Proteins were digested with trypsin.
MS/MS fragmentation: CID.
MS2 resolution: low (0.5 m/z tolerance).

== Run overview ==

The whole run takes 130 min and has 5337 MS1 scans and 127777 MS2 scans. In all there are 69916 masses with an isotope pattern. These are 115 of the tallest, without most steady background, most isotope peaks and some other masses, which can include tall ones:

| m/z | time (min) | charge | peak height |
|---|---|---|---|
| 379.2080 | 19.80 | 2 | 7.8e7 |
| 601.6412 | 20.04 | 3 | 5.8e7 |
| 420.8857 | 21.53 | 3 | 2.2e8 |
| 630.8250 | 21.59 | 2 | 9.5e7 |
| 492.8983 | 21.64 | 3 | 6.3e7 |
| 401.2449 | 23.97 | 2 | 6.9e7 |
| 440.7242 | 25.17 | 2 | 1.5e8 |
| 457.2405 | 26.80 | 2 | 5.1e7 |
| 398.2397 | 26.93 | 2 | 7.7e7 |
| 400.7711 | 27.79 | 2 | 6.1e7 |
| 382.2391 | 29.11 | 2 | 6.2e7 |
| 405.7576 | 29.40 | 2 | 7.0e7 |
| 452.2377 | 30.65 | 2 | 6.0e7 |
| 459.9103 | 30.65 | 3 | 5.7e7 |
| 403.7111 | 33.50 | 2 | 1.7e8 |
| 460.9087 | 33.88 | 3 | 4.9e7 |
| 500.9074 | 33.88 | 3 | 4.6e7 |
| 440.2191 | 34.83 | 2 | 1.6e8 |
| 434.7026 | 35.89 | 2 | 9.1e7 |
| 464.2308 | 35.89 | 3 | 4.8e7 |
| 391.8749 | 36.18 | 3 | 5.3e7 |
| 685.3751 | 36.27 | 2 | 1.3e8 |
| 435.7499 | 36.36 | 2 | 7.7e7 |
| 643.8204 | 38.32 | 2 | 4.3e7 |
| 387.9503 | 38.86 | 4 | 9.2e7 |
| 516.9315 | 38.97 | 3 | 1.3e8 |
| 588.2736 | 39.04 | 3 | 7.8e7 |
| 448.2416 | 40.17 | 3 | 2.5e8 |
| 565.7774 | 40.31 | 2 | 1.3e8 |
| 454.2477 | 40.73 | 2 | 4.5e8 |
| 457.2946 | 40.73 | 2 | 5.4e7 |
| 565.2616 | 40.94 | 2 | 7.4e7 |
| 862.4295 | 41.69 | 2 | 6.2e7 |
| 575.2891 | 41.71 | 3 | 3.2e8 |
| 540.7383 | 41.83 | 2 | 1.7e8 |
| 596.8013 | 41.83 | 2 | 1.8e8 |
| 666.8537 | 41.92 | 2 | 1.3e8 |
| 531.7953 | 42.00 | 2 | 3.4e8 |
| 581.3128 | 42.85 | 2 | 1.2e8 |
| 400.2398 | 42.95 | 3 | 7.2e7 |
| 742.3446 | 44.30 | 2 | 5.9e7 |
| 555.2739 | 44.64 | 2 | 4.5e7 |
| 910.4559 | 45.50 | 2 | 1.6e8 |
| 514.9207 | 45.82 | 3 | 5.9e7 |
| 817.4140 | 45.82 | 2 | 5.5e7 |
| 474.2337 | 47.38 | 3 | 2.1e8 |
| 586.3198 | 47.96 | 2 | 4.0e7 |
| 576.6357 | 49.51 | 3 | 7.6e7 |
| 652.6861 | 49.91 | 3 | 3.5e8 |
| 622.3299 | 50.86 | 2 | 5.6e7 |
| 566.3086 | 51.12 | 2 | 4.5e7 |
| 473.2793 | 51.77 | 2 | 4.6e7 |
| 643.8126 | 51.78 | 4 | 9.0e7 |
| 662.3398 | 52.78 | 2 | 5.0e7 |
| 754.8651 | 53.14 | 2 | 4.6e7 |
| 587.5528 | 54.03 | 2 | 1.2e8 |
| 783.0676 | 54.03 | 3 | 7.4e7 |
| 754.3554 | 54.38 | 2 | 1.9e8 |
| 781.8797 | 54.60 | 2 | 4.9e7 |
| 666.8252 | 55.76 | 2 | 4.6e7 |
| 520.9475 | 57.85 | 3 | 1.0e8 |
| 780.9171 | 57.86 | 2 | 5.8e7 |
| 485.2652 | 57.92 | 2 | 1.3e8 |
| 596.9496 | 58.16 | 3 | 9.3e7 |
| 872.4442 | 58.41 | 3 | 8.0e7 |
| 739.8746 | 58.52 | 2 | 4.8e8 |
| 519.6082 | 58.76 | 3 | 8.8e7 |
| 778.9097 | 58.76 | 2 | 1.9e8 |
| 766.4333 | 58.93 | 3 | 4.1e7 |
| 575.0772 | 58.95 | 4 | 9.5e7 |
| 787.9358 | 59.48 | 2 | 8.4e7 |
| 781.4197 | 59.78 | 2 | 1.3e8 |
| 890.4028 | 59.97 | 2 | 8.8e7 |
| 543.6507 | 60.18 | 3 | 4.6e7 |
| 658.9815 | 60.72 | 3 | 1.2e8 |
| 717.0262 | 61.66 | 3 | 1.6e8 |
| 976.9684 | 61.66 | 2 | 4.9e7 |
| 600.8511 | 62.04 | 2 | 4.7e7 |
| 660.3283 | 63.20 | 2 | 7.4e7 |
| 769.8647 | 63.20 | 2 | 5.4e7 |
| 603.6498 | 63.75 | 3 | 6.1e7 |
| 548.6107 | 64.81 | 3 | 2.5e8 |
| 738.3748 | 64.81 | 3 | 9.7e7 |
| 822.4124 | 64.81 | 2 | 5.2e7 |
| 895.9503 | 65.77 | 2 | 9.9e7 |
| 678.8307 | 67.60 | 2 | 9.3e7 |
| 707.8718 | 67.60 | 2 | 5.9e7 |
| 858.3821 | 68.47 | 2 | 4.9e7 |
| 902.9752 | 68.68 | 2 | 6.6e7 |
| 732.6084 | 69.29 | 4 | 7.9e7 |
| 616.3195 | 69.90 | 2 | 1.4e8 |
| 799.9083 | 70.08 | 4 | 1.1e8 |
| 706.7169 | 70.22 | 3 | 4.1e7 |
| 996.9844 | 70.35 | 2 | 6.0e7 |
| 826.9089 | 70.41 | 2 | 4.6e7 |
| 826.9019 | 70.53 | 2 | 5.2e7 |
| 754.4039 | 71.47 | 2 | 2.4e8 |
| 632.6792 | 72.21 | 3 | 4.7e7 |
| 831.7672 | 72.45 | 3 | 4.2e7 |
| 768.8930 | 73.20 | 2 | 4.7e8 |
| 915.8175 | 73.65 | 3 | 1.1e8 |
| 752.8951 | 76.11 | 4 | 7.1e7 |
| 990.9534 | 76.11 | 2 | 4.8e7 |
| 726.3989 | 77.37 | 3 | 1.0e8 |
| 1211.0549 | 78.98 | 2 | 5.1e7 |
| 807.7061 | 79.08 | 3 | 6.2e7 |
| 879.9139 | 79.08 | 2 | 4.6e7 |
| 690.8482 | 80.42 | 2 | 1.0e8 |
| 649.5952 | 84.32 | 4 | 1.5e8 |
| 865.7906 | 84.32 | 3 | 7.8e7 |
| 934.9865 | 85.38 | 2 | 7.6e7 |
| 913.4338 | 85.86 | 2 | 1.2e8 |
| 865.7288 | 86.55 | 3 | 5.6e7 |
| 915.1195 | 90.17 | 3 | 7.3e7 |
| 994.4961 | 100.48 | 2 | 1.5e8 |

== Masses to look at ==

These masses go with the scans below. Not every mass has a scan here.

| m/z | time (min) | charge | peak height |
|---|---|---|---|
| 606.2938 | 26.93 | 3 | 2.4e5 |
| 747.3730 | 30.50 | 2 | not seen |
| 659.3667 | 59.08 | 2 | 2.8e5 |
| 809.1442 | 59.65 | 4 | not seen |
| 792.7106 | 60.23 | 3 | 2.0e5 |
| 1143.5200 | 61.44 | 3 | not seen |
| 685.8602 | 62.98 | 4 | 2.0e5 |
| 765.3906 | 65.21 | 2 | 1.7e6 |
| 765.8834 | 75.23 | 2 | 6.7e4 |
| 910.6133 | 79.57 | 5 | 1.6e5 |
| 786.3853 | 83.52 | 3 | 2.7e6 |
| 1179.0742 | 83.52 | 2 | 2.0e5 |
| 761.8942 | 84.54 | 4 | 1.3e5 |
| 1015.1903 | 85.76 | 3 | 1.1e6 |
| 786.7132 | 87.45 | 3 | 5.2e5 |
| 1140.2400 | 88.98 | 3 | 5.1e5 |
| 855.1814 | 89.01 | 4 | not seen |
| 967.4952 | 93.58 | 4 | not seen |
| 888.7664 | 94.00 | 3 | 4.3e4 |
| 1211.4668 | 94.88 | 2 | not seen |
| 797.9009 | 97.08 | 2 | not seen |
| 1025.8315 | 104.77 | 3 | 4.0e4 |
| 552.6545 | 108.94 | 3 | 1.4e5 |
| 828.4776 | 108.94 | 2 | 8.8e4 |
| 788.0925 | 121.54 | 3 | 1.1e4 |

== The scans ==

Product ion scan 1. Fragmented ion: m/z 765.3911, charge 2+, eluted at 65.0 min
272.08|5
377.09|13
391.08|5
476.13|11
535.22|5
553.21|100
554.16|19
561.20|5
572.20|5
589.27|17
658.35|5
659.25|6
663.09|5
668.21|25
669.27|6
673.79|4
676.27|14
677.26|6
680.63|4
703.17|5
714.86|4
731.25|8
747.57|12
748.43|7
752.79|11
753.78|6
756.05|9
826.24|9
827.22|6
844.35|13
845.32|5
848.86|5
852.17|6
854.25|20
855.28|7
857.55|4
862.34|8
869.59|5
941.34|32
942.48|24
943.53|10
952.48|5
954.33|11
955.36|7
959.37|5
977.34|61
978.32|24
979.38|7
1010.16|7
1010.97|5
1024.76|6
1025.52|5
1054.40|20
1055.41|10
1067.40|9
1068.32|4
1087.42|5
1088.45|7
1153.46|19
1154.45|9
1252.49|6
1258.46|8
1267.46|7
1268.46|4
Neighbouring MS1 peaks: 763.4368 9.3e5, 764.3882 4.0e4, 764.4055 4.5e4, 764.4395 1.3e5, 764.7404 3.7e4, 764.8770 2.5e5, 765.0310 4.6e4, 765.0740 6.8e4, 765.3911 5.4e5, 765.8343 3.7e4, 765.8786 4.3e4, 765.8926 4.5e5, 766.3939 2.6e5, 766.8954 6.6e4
Proposed sequence: NYVVLSWDPPSPR (firm, 99%)
Labelled peaks: 272.08 is y2 | 553.21 is y5 | 668.21 is y6 | 854.25 is y7 | 941.34 is y8 | 1054.40 is y9 | 1153.46 is y10 | 1252.49 is y11 | 377.09 is b3 | 476.13 is b4 | 589.27 is b5 | 676.27 is b6 | 862.34 is b7 | 977.34 is b8 | 1258.46 is b11 | 535.22 is y5-H2O | 572.20 is b5-NH3 | 658.35 is b6-H2O | 659.25 is b6-NH3 | 844.35 is b7-H2O | 959.37 is b8-H2O | 561.20 is a5 | 756.05 is prec-H2O^2 | 554.16 is y5+i | 669.27 is y6+i | 677.26 is b6+i | 855.28 is y7+i | 942.48 is y8+i | 978.32 is b8+i | 1055.41 is y9+i

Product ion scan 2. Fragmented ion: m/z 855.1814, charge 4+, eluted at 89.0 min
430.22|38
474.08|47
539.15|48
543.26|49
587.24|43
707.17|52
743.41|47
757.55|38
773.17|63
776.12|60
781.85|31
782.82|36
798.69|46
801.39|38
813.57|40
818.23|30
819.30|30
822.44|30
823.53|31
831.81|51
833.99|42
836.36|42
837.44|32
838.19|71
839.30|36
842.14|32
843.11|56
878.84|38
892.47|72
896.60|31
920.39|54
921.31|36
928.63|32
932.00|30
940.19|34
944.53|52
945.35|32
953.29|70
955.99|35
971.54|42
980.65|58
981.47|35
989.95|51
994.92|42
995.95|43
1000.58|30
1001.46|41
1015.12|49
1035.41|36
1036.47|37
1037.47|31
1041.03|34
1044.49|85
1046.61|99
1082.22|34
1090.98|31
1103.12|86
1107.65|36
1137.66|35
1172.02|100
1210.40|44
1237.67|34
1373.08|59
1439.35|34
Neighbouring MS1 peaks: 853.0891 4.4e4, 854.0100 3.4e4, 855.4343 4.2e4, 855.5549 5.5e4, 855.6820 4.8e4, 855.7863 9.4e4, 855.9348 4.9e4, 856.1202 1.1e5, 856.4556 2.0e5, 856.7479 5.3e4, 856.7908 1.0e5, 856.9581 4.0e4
Proposed sequence: MTGQPTITFPISHTMLDEDGTSLNSSILAALR (good, 90%)
Labelled peaks: 430.22 is y4 | 543.26 is y5 | 743.41 is y7 | 944.53 is y9 | 831.81 is y16^2 | 953.29 is y18^2 | 878.84 is b16^2 | 1137.66 is b21^2 | 1237.67 is b23^2 | 945.35 is y9+i

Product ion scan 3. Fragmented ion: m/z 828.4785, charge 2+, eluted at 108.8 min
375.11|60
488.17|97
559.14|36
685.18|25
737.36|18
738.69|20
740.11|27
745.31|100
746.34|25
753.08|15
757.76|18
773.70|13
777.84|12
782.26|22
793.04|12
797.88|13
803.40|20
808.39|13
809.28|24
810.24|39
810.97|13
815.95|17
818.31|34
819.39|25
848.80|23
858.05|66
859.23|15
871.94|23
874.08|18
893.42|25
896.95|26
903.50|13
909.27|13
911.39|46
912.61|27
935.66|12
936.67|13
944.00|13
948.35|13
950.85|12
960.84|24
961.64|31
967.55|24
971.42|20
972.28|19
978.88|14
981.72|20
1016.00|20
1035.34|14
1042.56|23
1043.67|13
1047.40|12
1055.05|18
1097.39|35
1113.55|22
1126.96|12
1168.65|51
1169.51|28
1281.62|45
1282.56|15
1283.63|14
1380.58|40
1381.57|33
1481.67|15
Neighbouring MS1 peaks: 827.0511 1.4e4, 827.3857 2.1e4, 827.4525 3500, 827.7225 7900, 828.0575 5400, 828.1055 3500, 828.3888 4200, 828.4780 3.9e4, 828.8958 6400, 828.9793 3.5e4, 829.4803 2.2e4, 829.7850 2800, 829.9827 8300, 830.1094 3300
Proposed sequence: EAATAVAALLWALVTR (firm, 98%)
Labelled peaks: 375.11 is y3 | 488.17 is y4 | 559.14 is y5 | 745.31 is y6 | 971.42 is y8 | 1042.56 is y9 | 1113.55 is y10 | 1283.63 is y12 | 685.18 is b8 | 911.39 is b10 | 1097.39 is b11 | 1168.65 is b12 | 1281.62 is b13 | 1380.58 is b14 | 1481.67 is b15 | 893.42 is b10-H2O | 746.34 is y6+i | 1043.67 is y9+i | 1169.51 is b12+i | 1282.56 is b13+i | 1381.57 is b14+i

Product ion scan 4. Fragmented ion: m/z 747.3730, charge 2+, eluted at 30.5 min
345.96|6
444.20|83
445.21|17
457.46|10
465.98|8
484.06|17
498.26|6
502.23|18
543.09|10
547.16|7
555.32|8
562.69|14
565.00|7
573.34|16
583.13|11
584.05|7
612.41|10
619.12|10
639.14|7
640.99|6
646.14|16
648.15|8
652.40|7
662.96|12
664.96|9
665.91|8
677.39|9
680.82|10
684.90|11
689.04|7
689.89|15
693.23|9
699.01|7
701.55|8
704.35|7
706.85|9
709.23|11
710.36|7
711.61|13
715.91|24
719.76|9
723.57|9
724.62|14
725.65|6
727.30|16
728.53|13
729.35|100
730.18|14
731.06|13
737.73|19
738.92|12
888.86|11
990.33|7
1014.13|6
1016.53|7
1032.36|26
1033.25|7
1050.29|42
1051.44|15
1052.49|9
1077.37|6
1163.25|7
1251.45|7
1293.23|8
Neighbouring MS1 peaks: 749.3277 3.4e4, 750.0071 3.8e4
Proposed sequence: DTEASSSATTVPVTK (firm, 98%)
Labelled peaks: 444.20 is y4 | 689.89 is y14^2 | 345.96 is b3 | 1050.29 is b11 | 573.34 is b6-H2O | 1032.36 is b11-H2O | 445.21 is y4+i | 1033.25 is b11-H2O+i | 1051.44 is b11+i

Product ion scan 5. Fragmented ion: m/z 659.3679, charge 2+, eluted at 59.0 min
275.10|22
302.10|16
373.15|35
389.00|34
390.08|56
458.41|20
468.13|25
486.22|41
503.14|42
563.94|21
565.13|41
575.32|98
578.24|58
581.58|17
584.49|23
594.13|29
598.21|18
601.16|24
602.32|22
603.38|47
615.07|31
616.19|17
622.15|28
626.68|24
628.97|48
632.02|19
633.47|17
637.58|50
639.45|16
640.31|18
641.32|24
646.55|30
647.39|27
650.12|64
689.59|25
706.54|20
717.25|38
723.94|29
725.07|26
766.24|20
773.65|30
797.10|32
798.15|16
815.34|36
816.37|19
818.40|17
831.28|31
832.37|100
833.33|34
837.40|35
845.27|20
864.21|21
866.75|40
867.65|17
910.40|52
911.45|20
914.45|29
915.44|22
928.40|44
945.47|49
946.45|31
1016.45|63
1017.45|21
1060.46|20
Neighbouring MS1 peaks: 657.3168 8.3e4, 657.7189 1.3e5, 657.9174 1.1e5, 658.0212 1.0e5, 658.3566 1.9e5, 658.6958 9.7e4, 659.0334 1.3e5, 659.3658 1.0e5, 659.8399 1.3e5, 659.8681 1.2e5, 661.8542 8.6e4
Proposed sequence: EKDIVSKEIEK (good, 90%)
Labelled peaks: 832.37 is y7 | 945.47 is y8 | 1060.46 is y9 | 373.15 is b3 | 486.22 is b4 | 468.13 is b4-H2O | 650.12 is prec-H2O^2 | 833.33 is y7+i | 946.45 is y8+i

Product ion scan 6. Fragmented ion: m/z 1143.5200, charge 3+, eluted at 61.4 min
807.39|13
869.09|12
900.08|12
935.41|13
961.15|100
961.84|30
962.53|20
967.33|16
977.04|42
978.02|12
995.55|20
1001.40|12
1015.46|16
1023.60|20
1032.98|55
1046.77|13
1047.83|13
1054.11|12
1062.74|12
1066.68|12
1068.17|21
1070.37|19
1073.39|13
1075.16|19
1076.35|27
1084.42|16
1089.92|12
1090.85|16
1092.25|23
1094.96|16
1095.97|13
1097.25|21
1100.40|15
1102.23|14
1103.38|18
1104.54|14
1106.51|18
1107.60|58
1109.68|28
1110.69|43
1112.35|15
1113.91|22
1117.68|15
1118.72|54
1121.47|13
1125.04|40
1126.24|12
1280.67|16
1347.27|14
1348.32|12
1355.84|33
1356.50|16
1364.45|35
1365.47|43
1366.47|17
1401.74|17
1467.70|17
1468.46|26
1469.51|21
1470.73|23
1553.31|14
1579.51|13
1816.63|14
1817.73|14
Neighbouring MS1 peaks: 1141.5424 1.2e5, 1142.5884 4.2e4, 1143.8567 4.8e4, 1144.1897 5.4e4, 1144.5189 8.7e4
Proposed sequence: no reliable match

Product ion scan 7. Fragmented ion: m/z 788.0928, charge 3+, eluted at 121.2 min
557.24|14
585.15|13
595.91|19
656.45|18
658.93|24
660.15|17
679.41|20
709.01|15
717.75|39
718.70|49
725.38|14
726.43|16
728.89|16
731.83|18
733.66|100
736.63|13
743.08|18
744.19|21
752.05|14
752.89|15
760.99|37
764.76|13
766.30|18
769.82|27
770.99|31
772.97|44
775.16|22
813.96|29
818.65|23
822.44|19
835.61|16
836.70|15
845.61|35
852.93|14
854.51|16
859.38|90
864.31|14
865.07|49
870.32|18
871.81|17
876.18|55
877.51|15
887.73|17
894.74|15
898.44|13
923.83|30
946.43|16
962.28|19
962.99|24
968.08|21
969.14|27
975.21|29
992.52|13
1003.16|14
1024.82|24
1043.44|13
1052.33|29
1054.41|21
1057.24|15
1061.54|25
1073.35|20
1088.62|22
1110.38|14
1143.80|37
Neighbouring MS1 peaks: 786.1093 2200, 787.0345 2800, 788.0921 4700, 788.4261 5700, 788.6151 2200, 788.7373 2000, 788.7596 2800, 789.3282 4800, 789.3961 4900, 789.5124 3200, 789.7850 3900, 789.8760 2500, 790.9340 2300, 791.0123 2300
Proposed sequence: NSLLGAVAGFGPLIFWYYVFK (good, 90%)
Labelled peaks: 1052.33 is y7 | 854.51 is y14^2 | 968.08 is y17^2 | 1024.82 is y18^2 | 726.43 is b8 | 822.44 is b16^2

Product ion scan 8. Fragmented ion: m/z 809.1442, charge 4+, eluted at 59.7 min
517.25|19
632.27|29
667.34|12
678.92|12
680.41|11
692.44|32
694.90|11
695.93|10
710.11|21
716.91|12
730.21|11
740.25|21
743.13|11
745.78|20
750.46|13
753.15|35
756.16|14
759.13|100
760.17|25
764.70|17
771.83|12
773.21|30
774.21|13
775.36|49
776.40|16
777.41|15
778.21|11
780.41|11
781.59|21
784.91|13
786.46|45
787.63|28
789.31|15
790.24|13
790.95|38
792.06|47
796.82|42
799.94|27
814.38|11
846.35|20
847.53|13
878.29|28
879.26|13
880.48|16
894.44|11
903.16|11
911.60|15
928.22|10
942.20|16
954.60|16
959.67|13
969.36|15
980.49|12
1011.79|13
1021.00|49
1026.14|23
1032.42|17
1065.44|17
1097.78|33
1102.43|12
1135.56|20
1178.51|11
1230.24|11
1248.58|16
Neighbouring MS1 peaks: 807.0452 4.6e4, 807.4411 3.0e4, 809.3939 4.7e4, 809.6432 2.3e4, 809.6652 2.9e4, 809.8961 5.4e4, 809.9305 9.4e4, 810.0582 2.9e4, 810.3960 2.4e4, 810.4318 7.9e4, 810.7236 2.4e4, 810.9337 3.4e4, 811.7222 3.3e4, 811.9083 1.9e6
Proposed sequence: no peptide assigned

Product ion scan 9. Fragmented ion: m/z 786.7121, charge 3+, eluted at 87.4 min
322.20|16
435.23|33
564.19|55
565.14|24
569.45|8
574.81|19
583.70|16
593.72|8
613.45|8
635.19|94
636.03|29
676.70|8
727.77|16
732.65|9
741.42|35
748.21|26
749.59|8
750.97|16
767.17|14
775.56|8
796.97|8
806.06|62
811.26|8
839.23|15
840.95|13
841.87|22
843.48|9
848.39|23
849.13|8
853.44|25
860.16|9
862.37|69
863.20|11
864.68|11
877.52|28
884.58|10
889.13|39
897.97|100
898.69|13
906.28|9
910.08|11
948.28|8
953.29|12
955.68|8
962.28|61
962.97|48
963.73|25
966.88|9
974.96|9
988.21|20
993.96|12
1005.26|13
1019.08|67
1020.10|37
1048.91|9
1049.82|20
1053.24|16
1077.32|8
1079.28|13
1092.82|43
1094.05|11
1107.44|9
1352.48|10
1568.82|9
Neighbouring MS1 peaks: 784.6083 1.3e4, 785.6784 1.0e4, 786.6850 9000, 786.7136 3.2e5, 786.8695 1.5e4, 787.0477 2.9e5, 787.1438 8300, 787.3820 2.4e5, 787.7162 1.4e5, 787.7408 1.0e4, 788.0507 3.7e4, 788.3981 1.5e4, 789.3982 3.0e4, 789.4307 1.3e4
Proposed sequence: IFDRN[+0.9840]ADGYIDAEELAEIFR (good, 85%)
Labelled peaks: 322.20 is y2 | 435.23 is y3 | 564.19 is y4 | 635.19 is y5 | 748.21 is y6 | 877.52 is y7 | 1077.32 is y9 | 1049.82 is y18^2 | 1053.24 is b9 | 583.70 is b10^2 | 1352.48 is b12 | 676.70 is b12^2 | 741.42 is b13^2 | 806.06 is b14^2 | 862.37 is b15^2 | 897.97 is b16^2 | 962.28 is b17^2 | 1019.08 is b18^2 | 1092.82 is b19^2 | 574.81 is b10-H2O^2 | 796.97 is b14-H2O^2 | 853.44 is b15-H2O^2 | 953.29 is b17-H2O^2 | 565.14 is y4+i | 636.03 is y5+i

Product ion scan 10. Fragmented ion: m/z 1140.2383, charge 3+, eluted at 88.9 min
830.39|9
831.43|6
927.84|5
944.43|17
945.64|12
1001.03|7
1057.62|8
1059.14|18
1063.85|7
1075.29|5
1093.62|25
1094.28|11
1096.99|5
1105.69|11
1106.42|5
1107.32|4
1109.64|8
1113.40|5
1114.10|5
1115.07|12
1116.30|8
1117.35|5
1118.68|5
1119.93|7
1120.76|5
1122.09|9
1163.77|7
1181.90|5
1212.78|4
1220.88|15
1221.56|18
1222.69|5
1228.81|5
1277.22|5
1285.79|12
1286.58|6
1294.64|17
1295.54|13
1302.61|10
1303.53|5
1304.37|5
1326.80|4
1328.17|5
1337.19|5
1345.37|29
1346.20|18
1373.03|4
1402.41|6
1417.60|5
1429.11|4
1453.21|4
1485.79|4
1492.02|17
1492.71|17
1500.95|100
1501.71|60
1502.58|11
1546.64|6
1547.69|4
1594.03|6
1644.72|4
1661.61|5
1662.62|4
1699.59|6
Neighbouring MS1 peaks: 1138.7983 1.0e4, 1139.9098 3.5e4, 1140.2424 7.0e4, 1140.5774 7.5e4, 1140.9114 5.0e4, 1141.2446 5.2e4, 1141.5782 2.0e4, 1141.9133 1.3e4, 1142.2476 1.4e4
Proposed sequence: MTGQPTITFPISHTMLDEDGTSLNSSILAALR as its M+1 isotope (fair, 75%); alternatively MTGQ[+0.9840]PTITFPISHTMLDEDGTSLNSSILAALR (speculative, 15%)
Either deamidation, or the instrument picked a heavier isotope.
Labelled peaks (first sequence): 830.39 is y8 | 944.43 is y9 | 1057.62 is y10 | 1302.61 is y13 | 1417.60 is y14 | 1546.64 is y15 | 1221.56 is y23^2 | 1345.37 is y25^2 | 1500.95 is y28^2 | 1644.72 is y16-NH3 | 1294.64 is b24^2 or y24^2 | 1303.53 is y13+i | 1547.69 is y15+i

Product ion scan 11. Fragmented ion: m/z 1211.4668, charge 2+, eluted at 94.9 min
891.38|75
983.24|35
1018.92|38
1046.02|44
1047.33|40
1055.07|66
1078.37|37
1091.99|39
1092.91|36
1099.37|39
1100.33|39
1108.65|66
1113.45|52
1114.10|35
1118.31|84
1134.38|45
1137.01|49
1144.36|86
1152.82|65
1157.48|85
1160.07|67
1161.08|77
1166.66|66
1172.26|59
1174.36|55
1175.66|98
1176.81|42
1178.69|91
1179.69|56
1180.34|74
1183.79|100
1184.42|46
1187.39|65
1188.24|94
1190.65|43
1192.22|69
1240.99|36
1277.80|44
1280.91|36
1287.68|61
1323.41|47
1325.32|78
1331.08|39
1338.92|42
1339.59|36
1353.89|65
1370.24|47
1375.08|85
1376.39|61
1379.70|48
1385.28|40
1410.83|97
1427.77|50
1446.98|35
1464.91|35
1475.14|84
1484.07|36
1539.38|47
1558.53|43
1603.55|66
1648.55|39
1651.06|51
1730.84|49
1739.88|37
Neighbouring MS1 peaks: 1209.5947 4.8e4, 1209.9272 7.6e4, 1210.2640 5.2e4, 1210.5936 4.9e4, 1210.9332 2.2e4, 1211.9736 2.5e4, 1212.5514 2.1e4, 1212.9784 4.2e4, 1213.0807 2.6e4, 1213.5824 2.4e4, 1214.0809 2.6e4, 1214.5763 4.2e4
Proposed sequence: DDLADYGGYEGGYVQDYEDFM (tentative, 60%)
Labelled peaks: 1323.41 is y11 | 1099.37 is b10 | 1376.39 is b13 | 1603.55 is b15

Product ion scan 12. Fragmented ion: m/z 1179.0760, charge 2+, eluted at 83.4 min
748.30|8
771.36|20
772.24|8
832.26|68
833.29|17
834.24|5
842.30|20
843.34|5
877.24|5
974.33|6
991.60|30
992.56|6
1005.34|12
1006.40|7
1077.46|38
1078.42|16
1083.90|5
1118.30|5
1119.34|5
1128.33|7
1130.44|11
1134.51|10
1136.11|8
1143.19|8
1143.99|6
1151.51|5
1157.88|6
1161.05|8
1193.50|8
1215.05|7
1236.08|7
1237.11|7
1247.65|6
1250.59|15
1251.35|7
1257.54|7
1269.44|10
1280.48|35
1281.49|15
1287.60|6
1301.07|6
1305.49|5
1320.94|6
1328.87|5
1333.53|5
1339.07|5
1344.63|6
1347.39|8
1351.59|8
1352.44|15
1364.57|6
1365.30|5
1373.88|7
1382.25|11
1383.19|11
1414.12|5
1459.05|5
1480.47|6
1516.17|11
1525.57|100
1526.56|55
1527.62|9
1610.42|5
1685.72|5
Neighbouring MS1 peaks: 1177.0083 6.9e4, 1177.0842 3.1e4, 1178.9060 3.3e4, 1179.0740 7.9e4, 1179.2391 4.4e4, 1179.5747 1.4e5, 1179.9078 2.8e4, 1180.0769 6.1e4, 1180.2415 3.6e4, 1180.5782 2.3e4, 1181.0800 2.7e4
Relative to scan 9, the neutral mass is about 0.98 Da lighter. Recurring here: that scan's y6, y7 and y9.
Proposed sequence: IFDRNADGYIDAEELAEIFR (good, 90%)
Labelled peaks: 748.30 is y6 | 877.24 is y7 | 1006.40 is y8 | 1077.46 is y9 | 1305.49 is y11 | 1525.57 is y13 | 991.60 is y17^2 | 832.26 is b7 | 1280.48 is b11 | 1351.59 is b12 | 1480.47 is b13 | 1287.60 is y11-H2O | 1333.53 is b12-H2O | 833.29 is b7+i | 1078.42 is y9+i | 1281.49 is b11+i | 1526.56 is y13+i

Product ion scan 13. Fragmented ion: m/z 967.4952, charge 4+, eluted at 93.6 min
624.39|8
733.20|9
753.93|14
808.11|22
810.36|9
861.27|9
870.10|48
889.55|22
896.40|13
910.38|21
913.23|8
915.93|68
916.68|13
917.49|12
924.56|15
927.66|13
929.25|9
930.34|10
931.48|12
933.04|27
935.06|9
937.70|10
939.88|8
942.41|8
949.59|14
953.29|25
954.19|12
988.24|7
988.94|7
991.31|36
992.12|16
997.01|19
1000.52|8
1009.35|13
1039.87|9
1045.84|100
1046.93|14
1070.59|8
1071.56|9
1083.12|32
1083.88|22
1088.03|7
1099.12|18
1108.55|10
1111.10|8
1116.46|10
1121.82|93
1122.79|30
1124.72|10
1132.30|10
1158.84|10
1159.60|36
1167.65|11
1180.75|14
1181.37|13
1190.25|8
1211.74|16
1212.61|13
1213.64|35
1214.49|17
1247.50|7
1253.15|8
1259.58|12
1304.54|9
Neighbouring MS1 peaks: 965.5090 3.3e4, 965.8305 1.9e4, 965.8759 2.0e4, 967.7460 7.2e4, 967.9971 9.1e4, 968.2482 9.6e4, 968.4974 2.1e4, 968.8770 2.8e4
Proposed sequence: LDYLDLYLIHWPQGFQSGNVFLPTDDKGSILSSK (firm, 99%)
Labelled peaks: 1247.50 is y12 | 889.55 is y17^2 | 933.04 is y18^2 | 997.01 is y19^2 | 1070.59 is y20^2 | 1099.12 is y21^2 | 1211.74 is y23^2 | 870.10 is y24^3 | 915.93 is y25^3 | 991.31 is y27^3 | 1121.82 is y30^3 | 1159.60 is y31^3 | 1213.64 is y32^3 | 896.40 is b7 | 1259.58 is b10 | 1180.75 is b20^2 | 988.24 is y19-H2O^2 | 733.20 is b6 or y21^3 | 1045.84 is b17^2 or y28^3

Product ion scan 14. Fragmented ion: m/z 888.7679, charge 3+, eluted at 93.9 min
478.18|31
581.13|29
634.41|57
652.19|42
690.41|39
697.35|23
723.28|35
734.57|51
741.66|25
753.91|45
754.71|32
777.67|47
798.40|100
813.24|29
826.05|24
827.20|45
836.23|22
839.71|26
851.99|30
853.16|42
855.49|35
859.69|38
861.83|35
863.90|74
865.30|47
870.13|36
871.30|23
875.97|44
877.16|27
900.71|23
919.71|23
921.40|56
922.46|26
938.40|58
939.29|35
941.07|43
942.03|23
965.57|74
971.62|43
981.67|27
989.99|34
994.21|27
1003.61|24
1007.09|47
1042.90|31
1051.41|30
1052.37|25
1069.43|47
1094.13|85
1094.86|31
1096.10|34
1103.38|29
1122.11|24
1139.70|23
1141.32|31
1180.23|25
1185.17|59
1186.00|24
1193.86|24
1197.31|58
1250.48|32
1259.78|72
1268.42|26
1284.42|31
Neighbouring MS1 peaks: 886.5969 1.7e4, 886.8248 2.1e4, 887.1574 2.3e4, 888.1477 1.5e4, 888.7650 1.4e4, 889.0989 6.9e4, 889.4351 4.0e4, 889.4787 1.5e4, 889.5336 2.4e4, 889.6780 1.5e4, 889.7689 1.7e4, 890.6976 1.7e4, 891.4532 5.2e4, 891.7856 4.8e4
Proposed sequence: FEALAAHDALVELSGAMNTAACSLMK (firm, 99%)
Labelled peaks: 478.18 is y4 | 581.13 is y5 | 652.19 is y6 | 723.28 is y7 | 938.40 is y9 | 1069.43 is y10 | 1197.31 is y12 | 1284.42 is y13 | 813.24 is y16^2 | 870.13 is y17^2 | 839.71 is y25^3 | 734.57 is b14^2 | 798.40 is b16^2 | 863.90 is b17^2 | 971.62 is b19^2 | 1007.09 is b20^2 | 1042.90 is b21^2 | 1094.13 is b22^2 | 1193.86 is b24^2 | 939.29 is y9+i

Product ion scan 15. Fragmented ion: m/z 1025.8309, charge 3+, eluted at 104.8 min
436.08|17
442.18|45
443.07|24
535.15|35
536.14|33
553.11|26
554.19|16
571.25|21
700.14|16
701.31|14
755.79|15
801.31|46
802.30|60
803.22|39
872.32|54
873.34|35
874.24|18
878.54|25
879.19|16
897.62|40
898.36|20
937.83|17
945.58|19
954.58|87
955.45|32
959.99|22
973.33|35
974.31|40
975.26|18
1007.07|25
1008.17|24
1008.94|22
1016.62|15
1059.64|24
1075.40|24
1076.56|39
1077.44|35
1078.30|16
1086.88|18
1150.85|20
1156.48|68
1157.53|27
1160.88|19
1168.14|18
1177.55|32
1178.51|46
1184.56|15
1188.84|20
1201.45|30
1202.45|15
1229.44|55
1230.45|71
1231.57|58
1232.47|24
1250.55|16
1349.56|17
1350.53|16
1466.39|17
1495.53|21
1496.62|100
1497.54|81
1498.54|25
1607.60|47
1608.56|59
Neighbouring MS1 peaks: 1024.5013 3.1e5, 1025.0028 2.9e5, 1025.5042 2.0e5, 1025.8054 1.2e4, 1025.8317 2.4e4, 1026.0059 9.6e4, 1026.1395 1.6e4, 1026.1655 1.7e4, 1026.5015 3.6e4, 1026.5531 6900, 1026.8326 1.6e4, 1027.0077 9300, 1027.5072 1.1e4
Proposed sequence: FVPSSLSWYGAYLVNAYPLDMSQYFR as its M+1 isotope (tentative, 55%)
Labelled peaks: 700.14 is y5 | 1059.64 is y8 | 1156.48 is y9 | 802.30 is y13^2 | 878.54 is b16^2 | 959.99 is b17^2 | 1177.55 is b11-H2O | 1157.53 is y9+i

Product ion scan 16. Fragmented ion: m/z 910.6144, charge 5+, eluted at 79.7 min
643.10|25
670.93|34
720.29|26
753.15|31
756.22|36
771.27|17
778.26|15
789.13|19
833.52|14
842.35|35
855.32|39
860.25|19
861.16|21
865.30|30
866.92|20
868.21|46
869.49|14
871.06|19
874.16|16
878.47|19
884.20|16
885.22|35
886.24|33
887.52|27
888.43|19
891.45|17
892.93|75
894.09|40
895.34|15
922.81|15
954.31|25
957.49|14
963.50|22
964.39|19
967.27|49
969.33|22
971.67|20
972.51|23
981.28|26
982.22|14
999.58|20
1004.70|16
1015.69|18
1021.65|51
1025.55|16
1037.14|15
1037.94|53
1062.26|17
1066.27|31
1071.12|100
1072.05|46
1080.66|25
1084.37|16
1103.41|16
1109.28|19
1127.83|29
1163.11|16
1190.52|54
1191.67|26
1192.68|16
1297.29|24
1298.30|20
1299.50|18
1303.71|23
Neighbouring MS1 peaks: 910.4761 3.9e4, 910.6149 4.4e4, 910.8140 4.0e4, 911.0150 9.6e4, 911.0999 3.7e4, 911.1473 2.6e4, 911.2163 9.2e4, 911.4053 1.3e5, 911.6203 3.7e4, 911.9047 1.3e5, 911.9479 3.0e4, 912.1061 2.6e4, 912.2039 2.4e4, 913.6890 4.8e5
Proposed sequence: DEGGRHEISPFDVDEIC[+57.0215]PISLHEMQAHIFHMENLSMDGR (good, 90%)
Labelled peaks: 1297.29 is y22^2 | 865.30 is y22^3 | 1190.52 is y30^3 | 670.93 is b12^2 | 720.29 is b13^2 | 842.35 is b15^2 | 1127.83 is b20^2 | 963.50 is b9-H2O

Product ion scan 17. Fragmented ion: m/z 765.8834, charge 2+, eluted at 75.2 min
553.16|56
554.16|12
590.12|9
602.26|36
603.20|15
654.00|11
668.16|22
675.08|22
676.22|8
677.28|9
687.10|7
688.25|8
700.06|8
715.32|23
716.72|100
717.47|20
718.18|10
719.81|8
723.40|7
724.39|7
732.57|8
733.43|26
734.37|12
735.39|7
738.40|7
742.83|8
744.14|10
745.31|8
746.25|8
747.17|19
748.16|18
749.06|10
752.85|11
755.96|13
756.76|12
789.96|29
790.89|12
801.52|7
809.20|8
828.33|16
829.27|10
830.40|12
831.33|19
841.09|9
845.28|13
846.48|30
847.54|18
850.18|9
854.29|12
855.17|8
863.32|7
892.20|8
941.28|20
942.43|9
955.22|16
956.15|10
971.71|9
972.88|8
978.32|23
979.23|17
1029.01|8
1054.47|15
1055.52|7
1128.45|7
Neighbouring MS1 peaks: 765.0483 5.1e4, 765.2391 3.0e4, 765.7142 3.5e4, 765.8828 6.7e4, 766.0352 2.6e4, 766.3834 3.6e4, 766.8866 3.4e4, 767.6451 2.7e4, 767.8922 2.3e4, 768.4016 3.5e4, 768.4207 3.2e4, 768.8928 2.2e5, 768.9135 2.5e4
Compared with scan 1, this peptide measures about 0.98 Da heavier. Recurring here: scan 1's y5, y6, y7, y8 and y9.
Proposed sequence: N[+0.9840]YVVLSWDPPSPR (fair, 65%)
Labelled peaks: 553.16 is y5 | 668.16 is y6 | 854.29 is y7 | 941.28 is y8 | 1054.47 is y9 | 590.12 is b5 | 677.28 is b6 | 863.32 is b7 | 978.32 is b8 | 845.28 is b7-H2O | 554.16 is y5+i | 855.17 is y7+i | 942.43 is y8+i | 979.23 is b8+i | 1055.52 is y9+i

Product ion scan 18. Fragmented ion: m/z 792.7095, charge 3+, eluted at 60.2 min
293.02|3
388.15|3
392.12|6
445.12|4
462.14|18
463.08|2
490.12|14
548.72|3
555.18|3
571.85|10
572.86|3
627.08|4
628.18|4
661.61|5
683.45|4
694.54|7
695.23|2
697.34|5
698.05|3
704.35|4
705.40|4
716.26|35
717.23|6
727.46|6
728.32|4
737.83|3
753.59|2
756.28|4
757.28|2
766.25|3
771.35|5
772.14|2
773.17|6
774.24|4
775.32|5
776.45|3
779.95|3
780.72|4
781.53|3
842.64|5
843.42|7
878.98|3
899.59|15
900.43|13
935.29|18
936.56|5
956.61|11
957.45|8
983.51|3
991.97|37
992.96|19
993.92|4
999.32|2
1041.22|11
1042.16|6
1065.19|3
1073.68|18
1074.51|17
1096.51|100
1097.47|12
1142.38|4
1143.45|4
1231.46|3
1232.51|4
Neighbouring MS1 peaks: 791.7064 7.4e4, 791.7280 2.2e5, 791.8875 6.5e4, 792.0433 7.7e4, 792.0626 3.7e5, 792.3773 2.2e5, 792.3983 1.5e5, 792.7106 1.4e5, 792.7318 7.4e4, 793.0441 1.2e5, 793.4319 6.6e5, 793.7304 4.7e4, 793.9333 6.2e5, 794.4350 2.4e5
Proposed sequence: none found

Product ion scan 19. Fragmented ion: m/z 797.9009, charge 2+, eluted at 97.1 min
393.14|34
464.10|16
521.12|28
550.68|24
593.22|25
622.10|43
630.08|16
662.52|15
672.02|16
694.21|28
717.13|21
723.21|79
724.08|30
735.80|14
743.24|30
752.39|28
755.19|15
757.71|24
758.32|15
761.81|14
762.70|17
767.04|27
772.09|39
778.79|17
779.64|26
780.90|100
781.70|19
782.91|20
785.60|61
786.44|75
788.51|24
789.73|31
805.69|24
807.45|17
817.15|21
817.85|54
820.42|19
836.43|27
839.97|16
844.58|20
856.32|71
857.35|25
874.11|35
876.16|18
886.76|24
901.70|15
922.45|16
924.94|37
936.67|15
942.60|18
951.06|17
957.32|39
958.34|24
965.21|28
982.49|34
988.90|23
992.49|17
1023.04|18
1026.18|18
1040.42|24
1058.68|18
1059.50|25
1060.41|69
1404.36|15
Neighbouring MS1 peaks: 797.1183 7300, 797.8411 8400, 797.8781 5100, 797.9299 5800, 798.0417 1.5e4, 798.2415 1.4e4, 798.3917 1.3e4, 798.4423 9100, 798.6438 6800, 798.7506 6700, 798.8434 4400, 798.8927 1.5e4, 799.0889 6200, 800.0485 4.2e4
Proposed sequence: TSDC[+57.0215]TATKVPKTER as its M+1 isotope (tentative, 40%)
Labelled peaks: 464.10 is b4 | 788.51 is prec-H2O^2

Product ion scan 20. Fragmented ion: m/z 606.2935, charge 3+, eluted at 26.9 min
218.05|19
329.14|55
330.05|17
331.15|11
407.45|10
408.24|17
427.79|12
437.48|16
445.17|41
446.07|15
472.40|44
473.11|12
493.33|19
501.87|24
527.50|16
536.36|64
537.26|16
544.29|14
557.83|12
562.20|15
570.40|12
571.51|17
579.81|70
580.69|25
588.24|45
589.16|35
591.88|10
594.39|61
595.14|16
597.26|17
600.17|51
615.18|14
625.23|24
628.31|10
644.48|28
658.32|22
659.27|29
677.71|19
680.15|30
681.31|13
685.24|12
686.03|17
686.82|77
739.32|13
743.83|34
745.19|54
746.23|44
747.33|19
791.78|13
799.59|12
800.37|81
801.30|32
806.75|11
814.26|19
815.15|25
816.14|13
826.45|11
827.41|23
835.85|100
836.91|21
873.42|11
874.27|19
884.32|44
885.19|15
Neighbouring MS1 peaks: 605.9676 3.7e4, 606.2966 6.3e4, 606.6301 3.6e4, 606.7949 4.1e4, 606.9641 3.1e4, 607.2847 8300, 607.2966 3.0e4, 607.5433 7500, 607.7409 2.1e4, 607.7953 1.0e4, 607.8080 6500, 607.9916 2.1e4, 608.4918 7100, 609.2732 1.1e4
Proposed sequence: RQAEEAEEQSN[+0.9840]VNLAK (tentative, 55%); alternatively RQ[+0.9840]AEEAEEQSNVNLAK (speculative, 25%); alternatively RQAEEAEEQ[+0.9840]SNVNLAK (speculative, 5%)
Too few site-determining ions to place the modification firmly.
Labelled peaks (first sequence): 218.05 is y2 | 445.17 is y4 | 544.29 is y5 | 659.27 is y6 | 874.27 is y8 | 685.24 is b6 | 814.26 is b7 | 472.40 is b8^2 | 536.36 is b9^2 | 579.81 is b10^2 | 686.82 is b12^2 | 743.83 is b13^2 | 800.37 is b14^2 | 835.85 is b15^2 | 600.17 is prec-H2O^3 | 446.07 is y4+i

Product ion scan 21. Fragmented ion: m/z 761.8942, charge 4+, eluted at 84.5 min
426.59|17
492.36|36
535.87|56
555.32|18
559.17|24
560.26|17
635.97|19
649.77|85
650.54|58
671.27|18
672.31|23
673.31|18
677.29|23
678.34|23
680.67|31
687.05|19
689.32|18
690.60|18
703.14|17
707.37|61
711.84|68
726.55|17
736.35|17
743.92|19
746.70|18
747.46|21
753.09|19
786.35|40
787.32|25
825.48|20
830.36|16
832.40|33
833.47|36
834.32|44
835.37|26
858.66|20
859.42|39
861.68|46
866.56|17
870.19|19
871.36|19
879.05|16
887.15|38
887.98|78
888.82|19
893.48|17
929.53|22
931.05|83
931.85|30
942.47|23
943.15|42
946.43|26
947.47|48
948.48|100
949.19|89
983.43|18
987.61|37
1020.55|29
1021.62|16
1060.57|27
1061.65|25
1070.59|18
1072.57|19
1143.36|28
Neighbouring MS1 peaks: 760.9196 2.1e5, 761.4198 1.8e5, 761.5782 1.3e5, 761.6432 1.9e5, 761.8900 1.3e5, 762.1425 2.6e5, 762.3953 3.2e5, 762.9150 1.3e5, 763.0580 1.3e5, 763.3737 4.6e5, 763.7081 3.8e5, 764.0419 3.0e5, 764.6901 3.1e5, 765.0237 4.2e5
Proposed sequence: TVPPAVTGVTFLSGGQSEEEASINLNAINK as its M+1 isotope (tentative, 55%); alternatively TVPPAVTGVTFLSGGQSEEEASINLN[+0.9840]AINK (speculative, 10%); alternatively TVPPAVTGVTFLSGGQSEEEASINLNAIN[+0.9840]K (speculative, 10%); alternatively TVPPAVTGVTFLSGGQSEEEASIN[+0.9840]LNAINK (speculative, 5%)
Labelled peaks (first sequence): 559.17 is y5 | 672.31 is y6 | 786.35 is y7 | 830.36 is y15^2 | 859.42 is y16^2 | 931.05 is y18^2 | 987.61 is y19^2 | 1070.59 is b11 | 929.53 is b19^2 | 787.32 is y7+i

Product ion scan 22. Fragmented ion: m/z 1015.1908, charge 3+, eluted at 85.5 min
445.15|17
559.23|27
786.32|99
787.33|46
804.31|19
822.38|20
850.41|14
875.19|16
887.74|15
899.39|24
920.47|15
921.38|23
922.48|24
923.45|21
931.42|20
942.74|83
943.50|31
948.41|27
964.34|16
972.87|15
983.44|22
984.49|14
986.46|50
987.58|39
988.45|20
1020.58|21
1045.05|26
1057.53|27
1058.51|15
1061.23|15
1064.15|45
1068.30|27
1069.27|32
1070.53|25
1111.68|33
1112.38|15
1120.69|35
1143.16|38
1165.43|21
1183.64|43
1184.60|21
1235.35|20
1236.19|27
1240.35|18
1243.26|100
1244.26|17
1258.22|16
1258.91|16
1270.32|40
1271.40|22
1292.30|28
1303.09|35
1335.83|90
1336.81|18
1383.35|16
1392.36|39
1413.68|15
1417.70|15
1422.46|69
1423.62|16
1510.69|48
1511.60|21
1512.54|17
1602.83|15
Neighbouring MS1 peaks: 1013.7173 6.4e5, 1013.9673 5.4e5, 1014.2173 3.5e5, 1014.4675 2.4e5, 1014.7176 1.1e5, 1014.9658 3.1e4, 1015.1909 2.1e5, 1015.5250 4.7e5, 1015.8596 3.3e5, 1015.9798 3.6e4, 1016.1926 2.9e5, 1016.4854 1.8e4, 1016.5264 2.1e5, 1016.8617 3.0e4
Proposed sequence: TVPPAVTGVTFLSGGQSEEEASINLNAINK (good, 90%)
Labelled peaks: 445.15 is y4 | 559.23 is y5 | 786.32 is y7 | 899.39 is y8 | 986.46 is y9 | 1057.53 is y10 | 887.74 is y17^2 | 931.42 is y18^2 | 1061.23 is y20^2 | 1111.68 is y21^2 | 1240.35 is y24^2 | 1422.46 is y28^2 | 822.38 is b9 | 1070.53 is b11 | 1183.64 is b12 | 1243.26 is b25^2 | 1335.83 is b27^2 | 1392.36 is b28^2 | 804.31 is b9-H2O | 920.47 is b19-H2O^2 | 1020.58 is b21-H2O^2 | 1064.15 is b22-H2O^2 | 1120.69 is b23-H2O^2 | 1383.35 is b28-H2O^2 | 787.33 is y7+i | 1058.51 is y10+i | 1184.60 is b12+i

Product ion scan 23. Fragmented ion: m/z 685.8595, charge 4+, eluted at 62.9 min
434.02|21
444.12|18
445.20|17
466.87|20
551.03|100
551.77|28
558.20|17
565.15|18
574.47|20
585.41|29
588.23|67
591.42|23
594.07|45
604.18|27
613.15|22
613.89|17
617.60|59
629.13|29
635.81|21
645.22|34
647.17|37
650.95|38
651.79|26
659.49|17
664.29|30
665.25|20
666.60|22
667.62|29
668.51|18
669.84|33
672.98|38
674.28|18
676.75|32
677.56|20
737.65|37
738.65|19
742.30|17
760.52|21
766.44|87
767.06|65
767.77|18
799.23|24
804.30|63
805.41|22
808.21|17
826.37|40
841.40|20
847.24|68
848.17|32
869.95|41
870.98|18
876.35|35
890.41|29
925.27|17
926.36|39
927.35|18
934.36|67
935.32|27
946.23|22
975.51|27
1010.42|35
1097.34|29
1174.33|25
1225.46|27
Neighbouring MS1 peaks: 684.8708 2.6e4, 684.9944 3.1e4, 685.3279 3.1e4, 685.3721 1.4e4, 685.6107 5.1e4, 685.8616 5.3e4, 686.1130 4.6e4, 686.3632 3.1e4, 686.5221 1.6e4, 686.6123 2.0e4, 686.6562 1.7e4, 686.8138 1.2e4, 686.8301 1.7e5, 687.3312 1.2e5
Proposed sequence: SILKSSKLSDTTEYQPILSSYSHR (speculative, 25%)
Labelled peaks: 666.60 is y17^3 | 767.06 is y20^3 | 841.40 is y14^2 or b15^2

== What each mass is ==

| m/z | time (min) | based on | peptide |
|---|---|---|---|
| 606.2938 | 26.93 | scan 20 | RQAEEAEEQSN[+0.9840]VNLAK (site uncertain) |
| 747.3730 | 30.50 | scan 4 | DTEASSSATTVPVTK |
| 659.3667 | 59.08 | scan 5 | EKDIVSKEIEK |
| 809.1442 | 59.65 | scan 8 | no label |
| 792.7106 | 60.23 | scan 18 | no label |
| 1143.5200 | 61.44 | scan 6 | no label |
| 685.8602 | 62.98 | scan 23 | SILKSSKLSDTTEYQPILSSYSHR (only a guess) |
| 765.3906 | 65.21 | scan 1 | NYVVLSWDPPSPR |
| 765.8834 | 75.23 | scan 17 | N[+0.9840]YVVLSWDPPSPR (uncertain) |
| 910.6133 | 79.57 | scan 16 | DEGGRHEISPFDVDEIC[+57.0215]PISLHEMQAHIFHMENLSMDGR |
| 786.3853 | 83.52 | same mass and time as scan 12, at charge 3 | IFDRNADGYIDAEELAEIFR |
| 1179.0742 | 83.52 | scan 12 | IFDRNADGYIDAEELAEIFR |
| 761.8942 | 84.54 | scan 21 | TVPPAVTGVTFLSGGQSEEEASINLNAINK as its M+1 isotope (modification uncertain) |
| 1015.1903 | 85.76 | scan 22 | TVPPAVTGVTFLSGGQSEEEASINLNAINK |
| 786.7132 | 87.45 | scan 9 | IFDRN[+0.9840]ADGYIDAEELAEIFR |
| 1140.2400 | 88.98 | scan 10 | MTGQPTITFPISHTMLDEDGTSLNSSILAALR as its M+1 isotope (uncertain) |
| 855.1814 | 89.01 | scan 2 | MTGQPTITFPISHTMLDEDGTSLNSSILAALR |
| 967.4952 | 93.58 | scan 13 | LDYLDLYLIHWPQGFQSGNVFLPTDDKGSILSSK |
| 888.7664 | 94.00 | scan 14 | FEALAAHDALVELSGAMNTAACSLMK |
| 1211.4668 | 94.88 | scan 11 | DDLADYGGYEGGYVQDYEDFM (uncertain) |
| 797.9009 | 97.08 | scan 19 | TSDC[+57.0215]TATKVPKTER as its M+1 isotope (only a guess) |
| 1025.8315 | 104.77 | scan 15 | FVPSSLSWYGAYLVNAYPLDMSQYFR as its M+1 isotope (uncertain) |
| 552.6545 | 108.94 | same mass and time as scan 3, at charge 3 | EAATAVAALLWALVTR |
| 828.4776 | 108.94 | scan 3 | EAATAVAALLWALVTR |
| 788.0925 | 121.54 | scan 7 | NSLLGAVAGFGPLIFWYYVFK |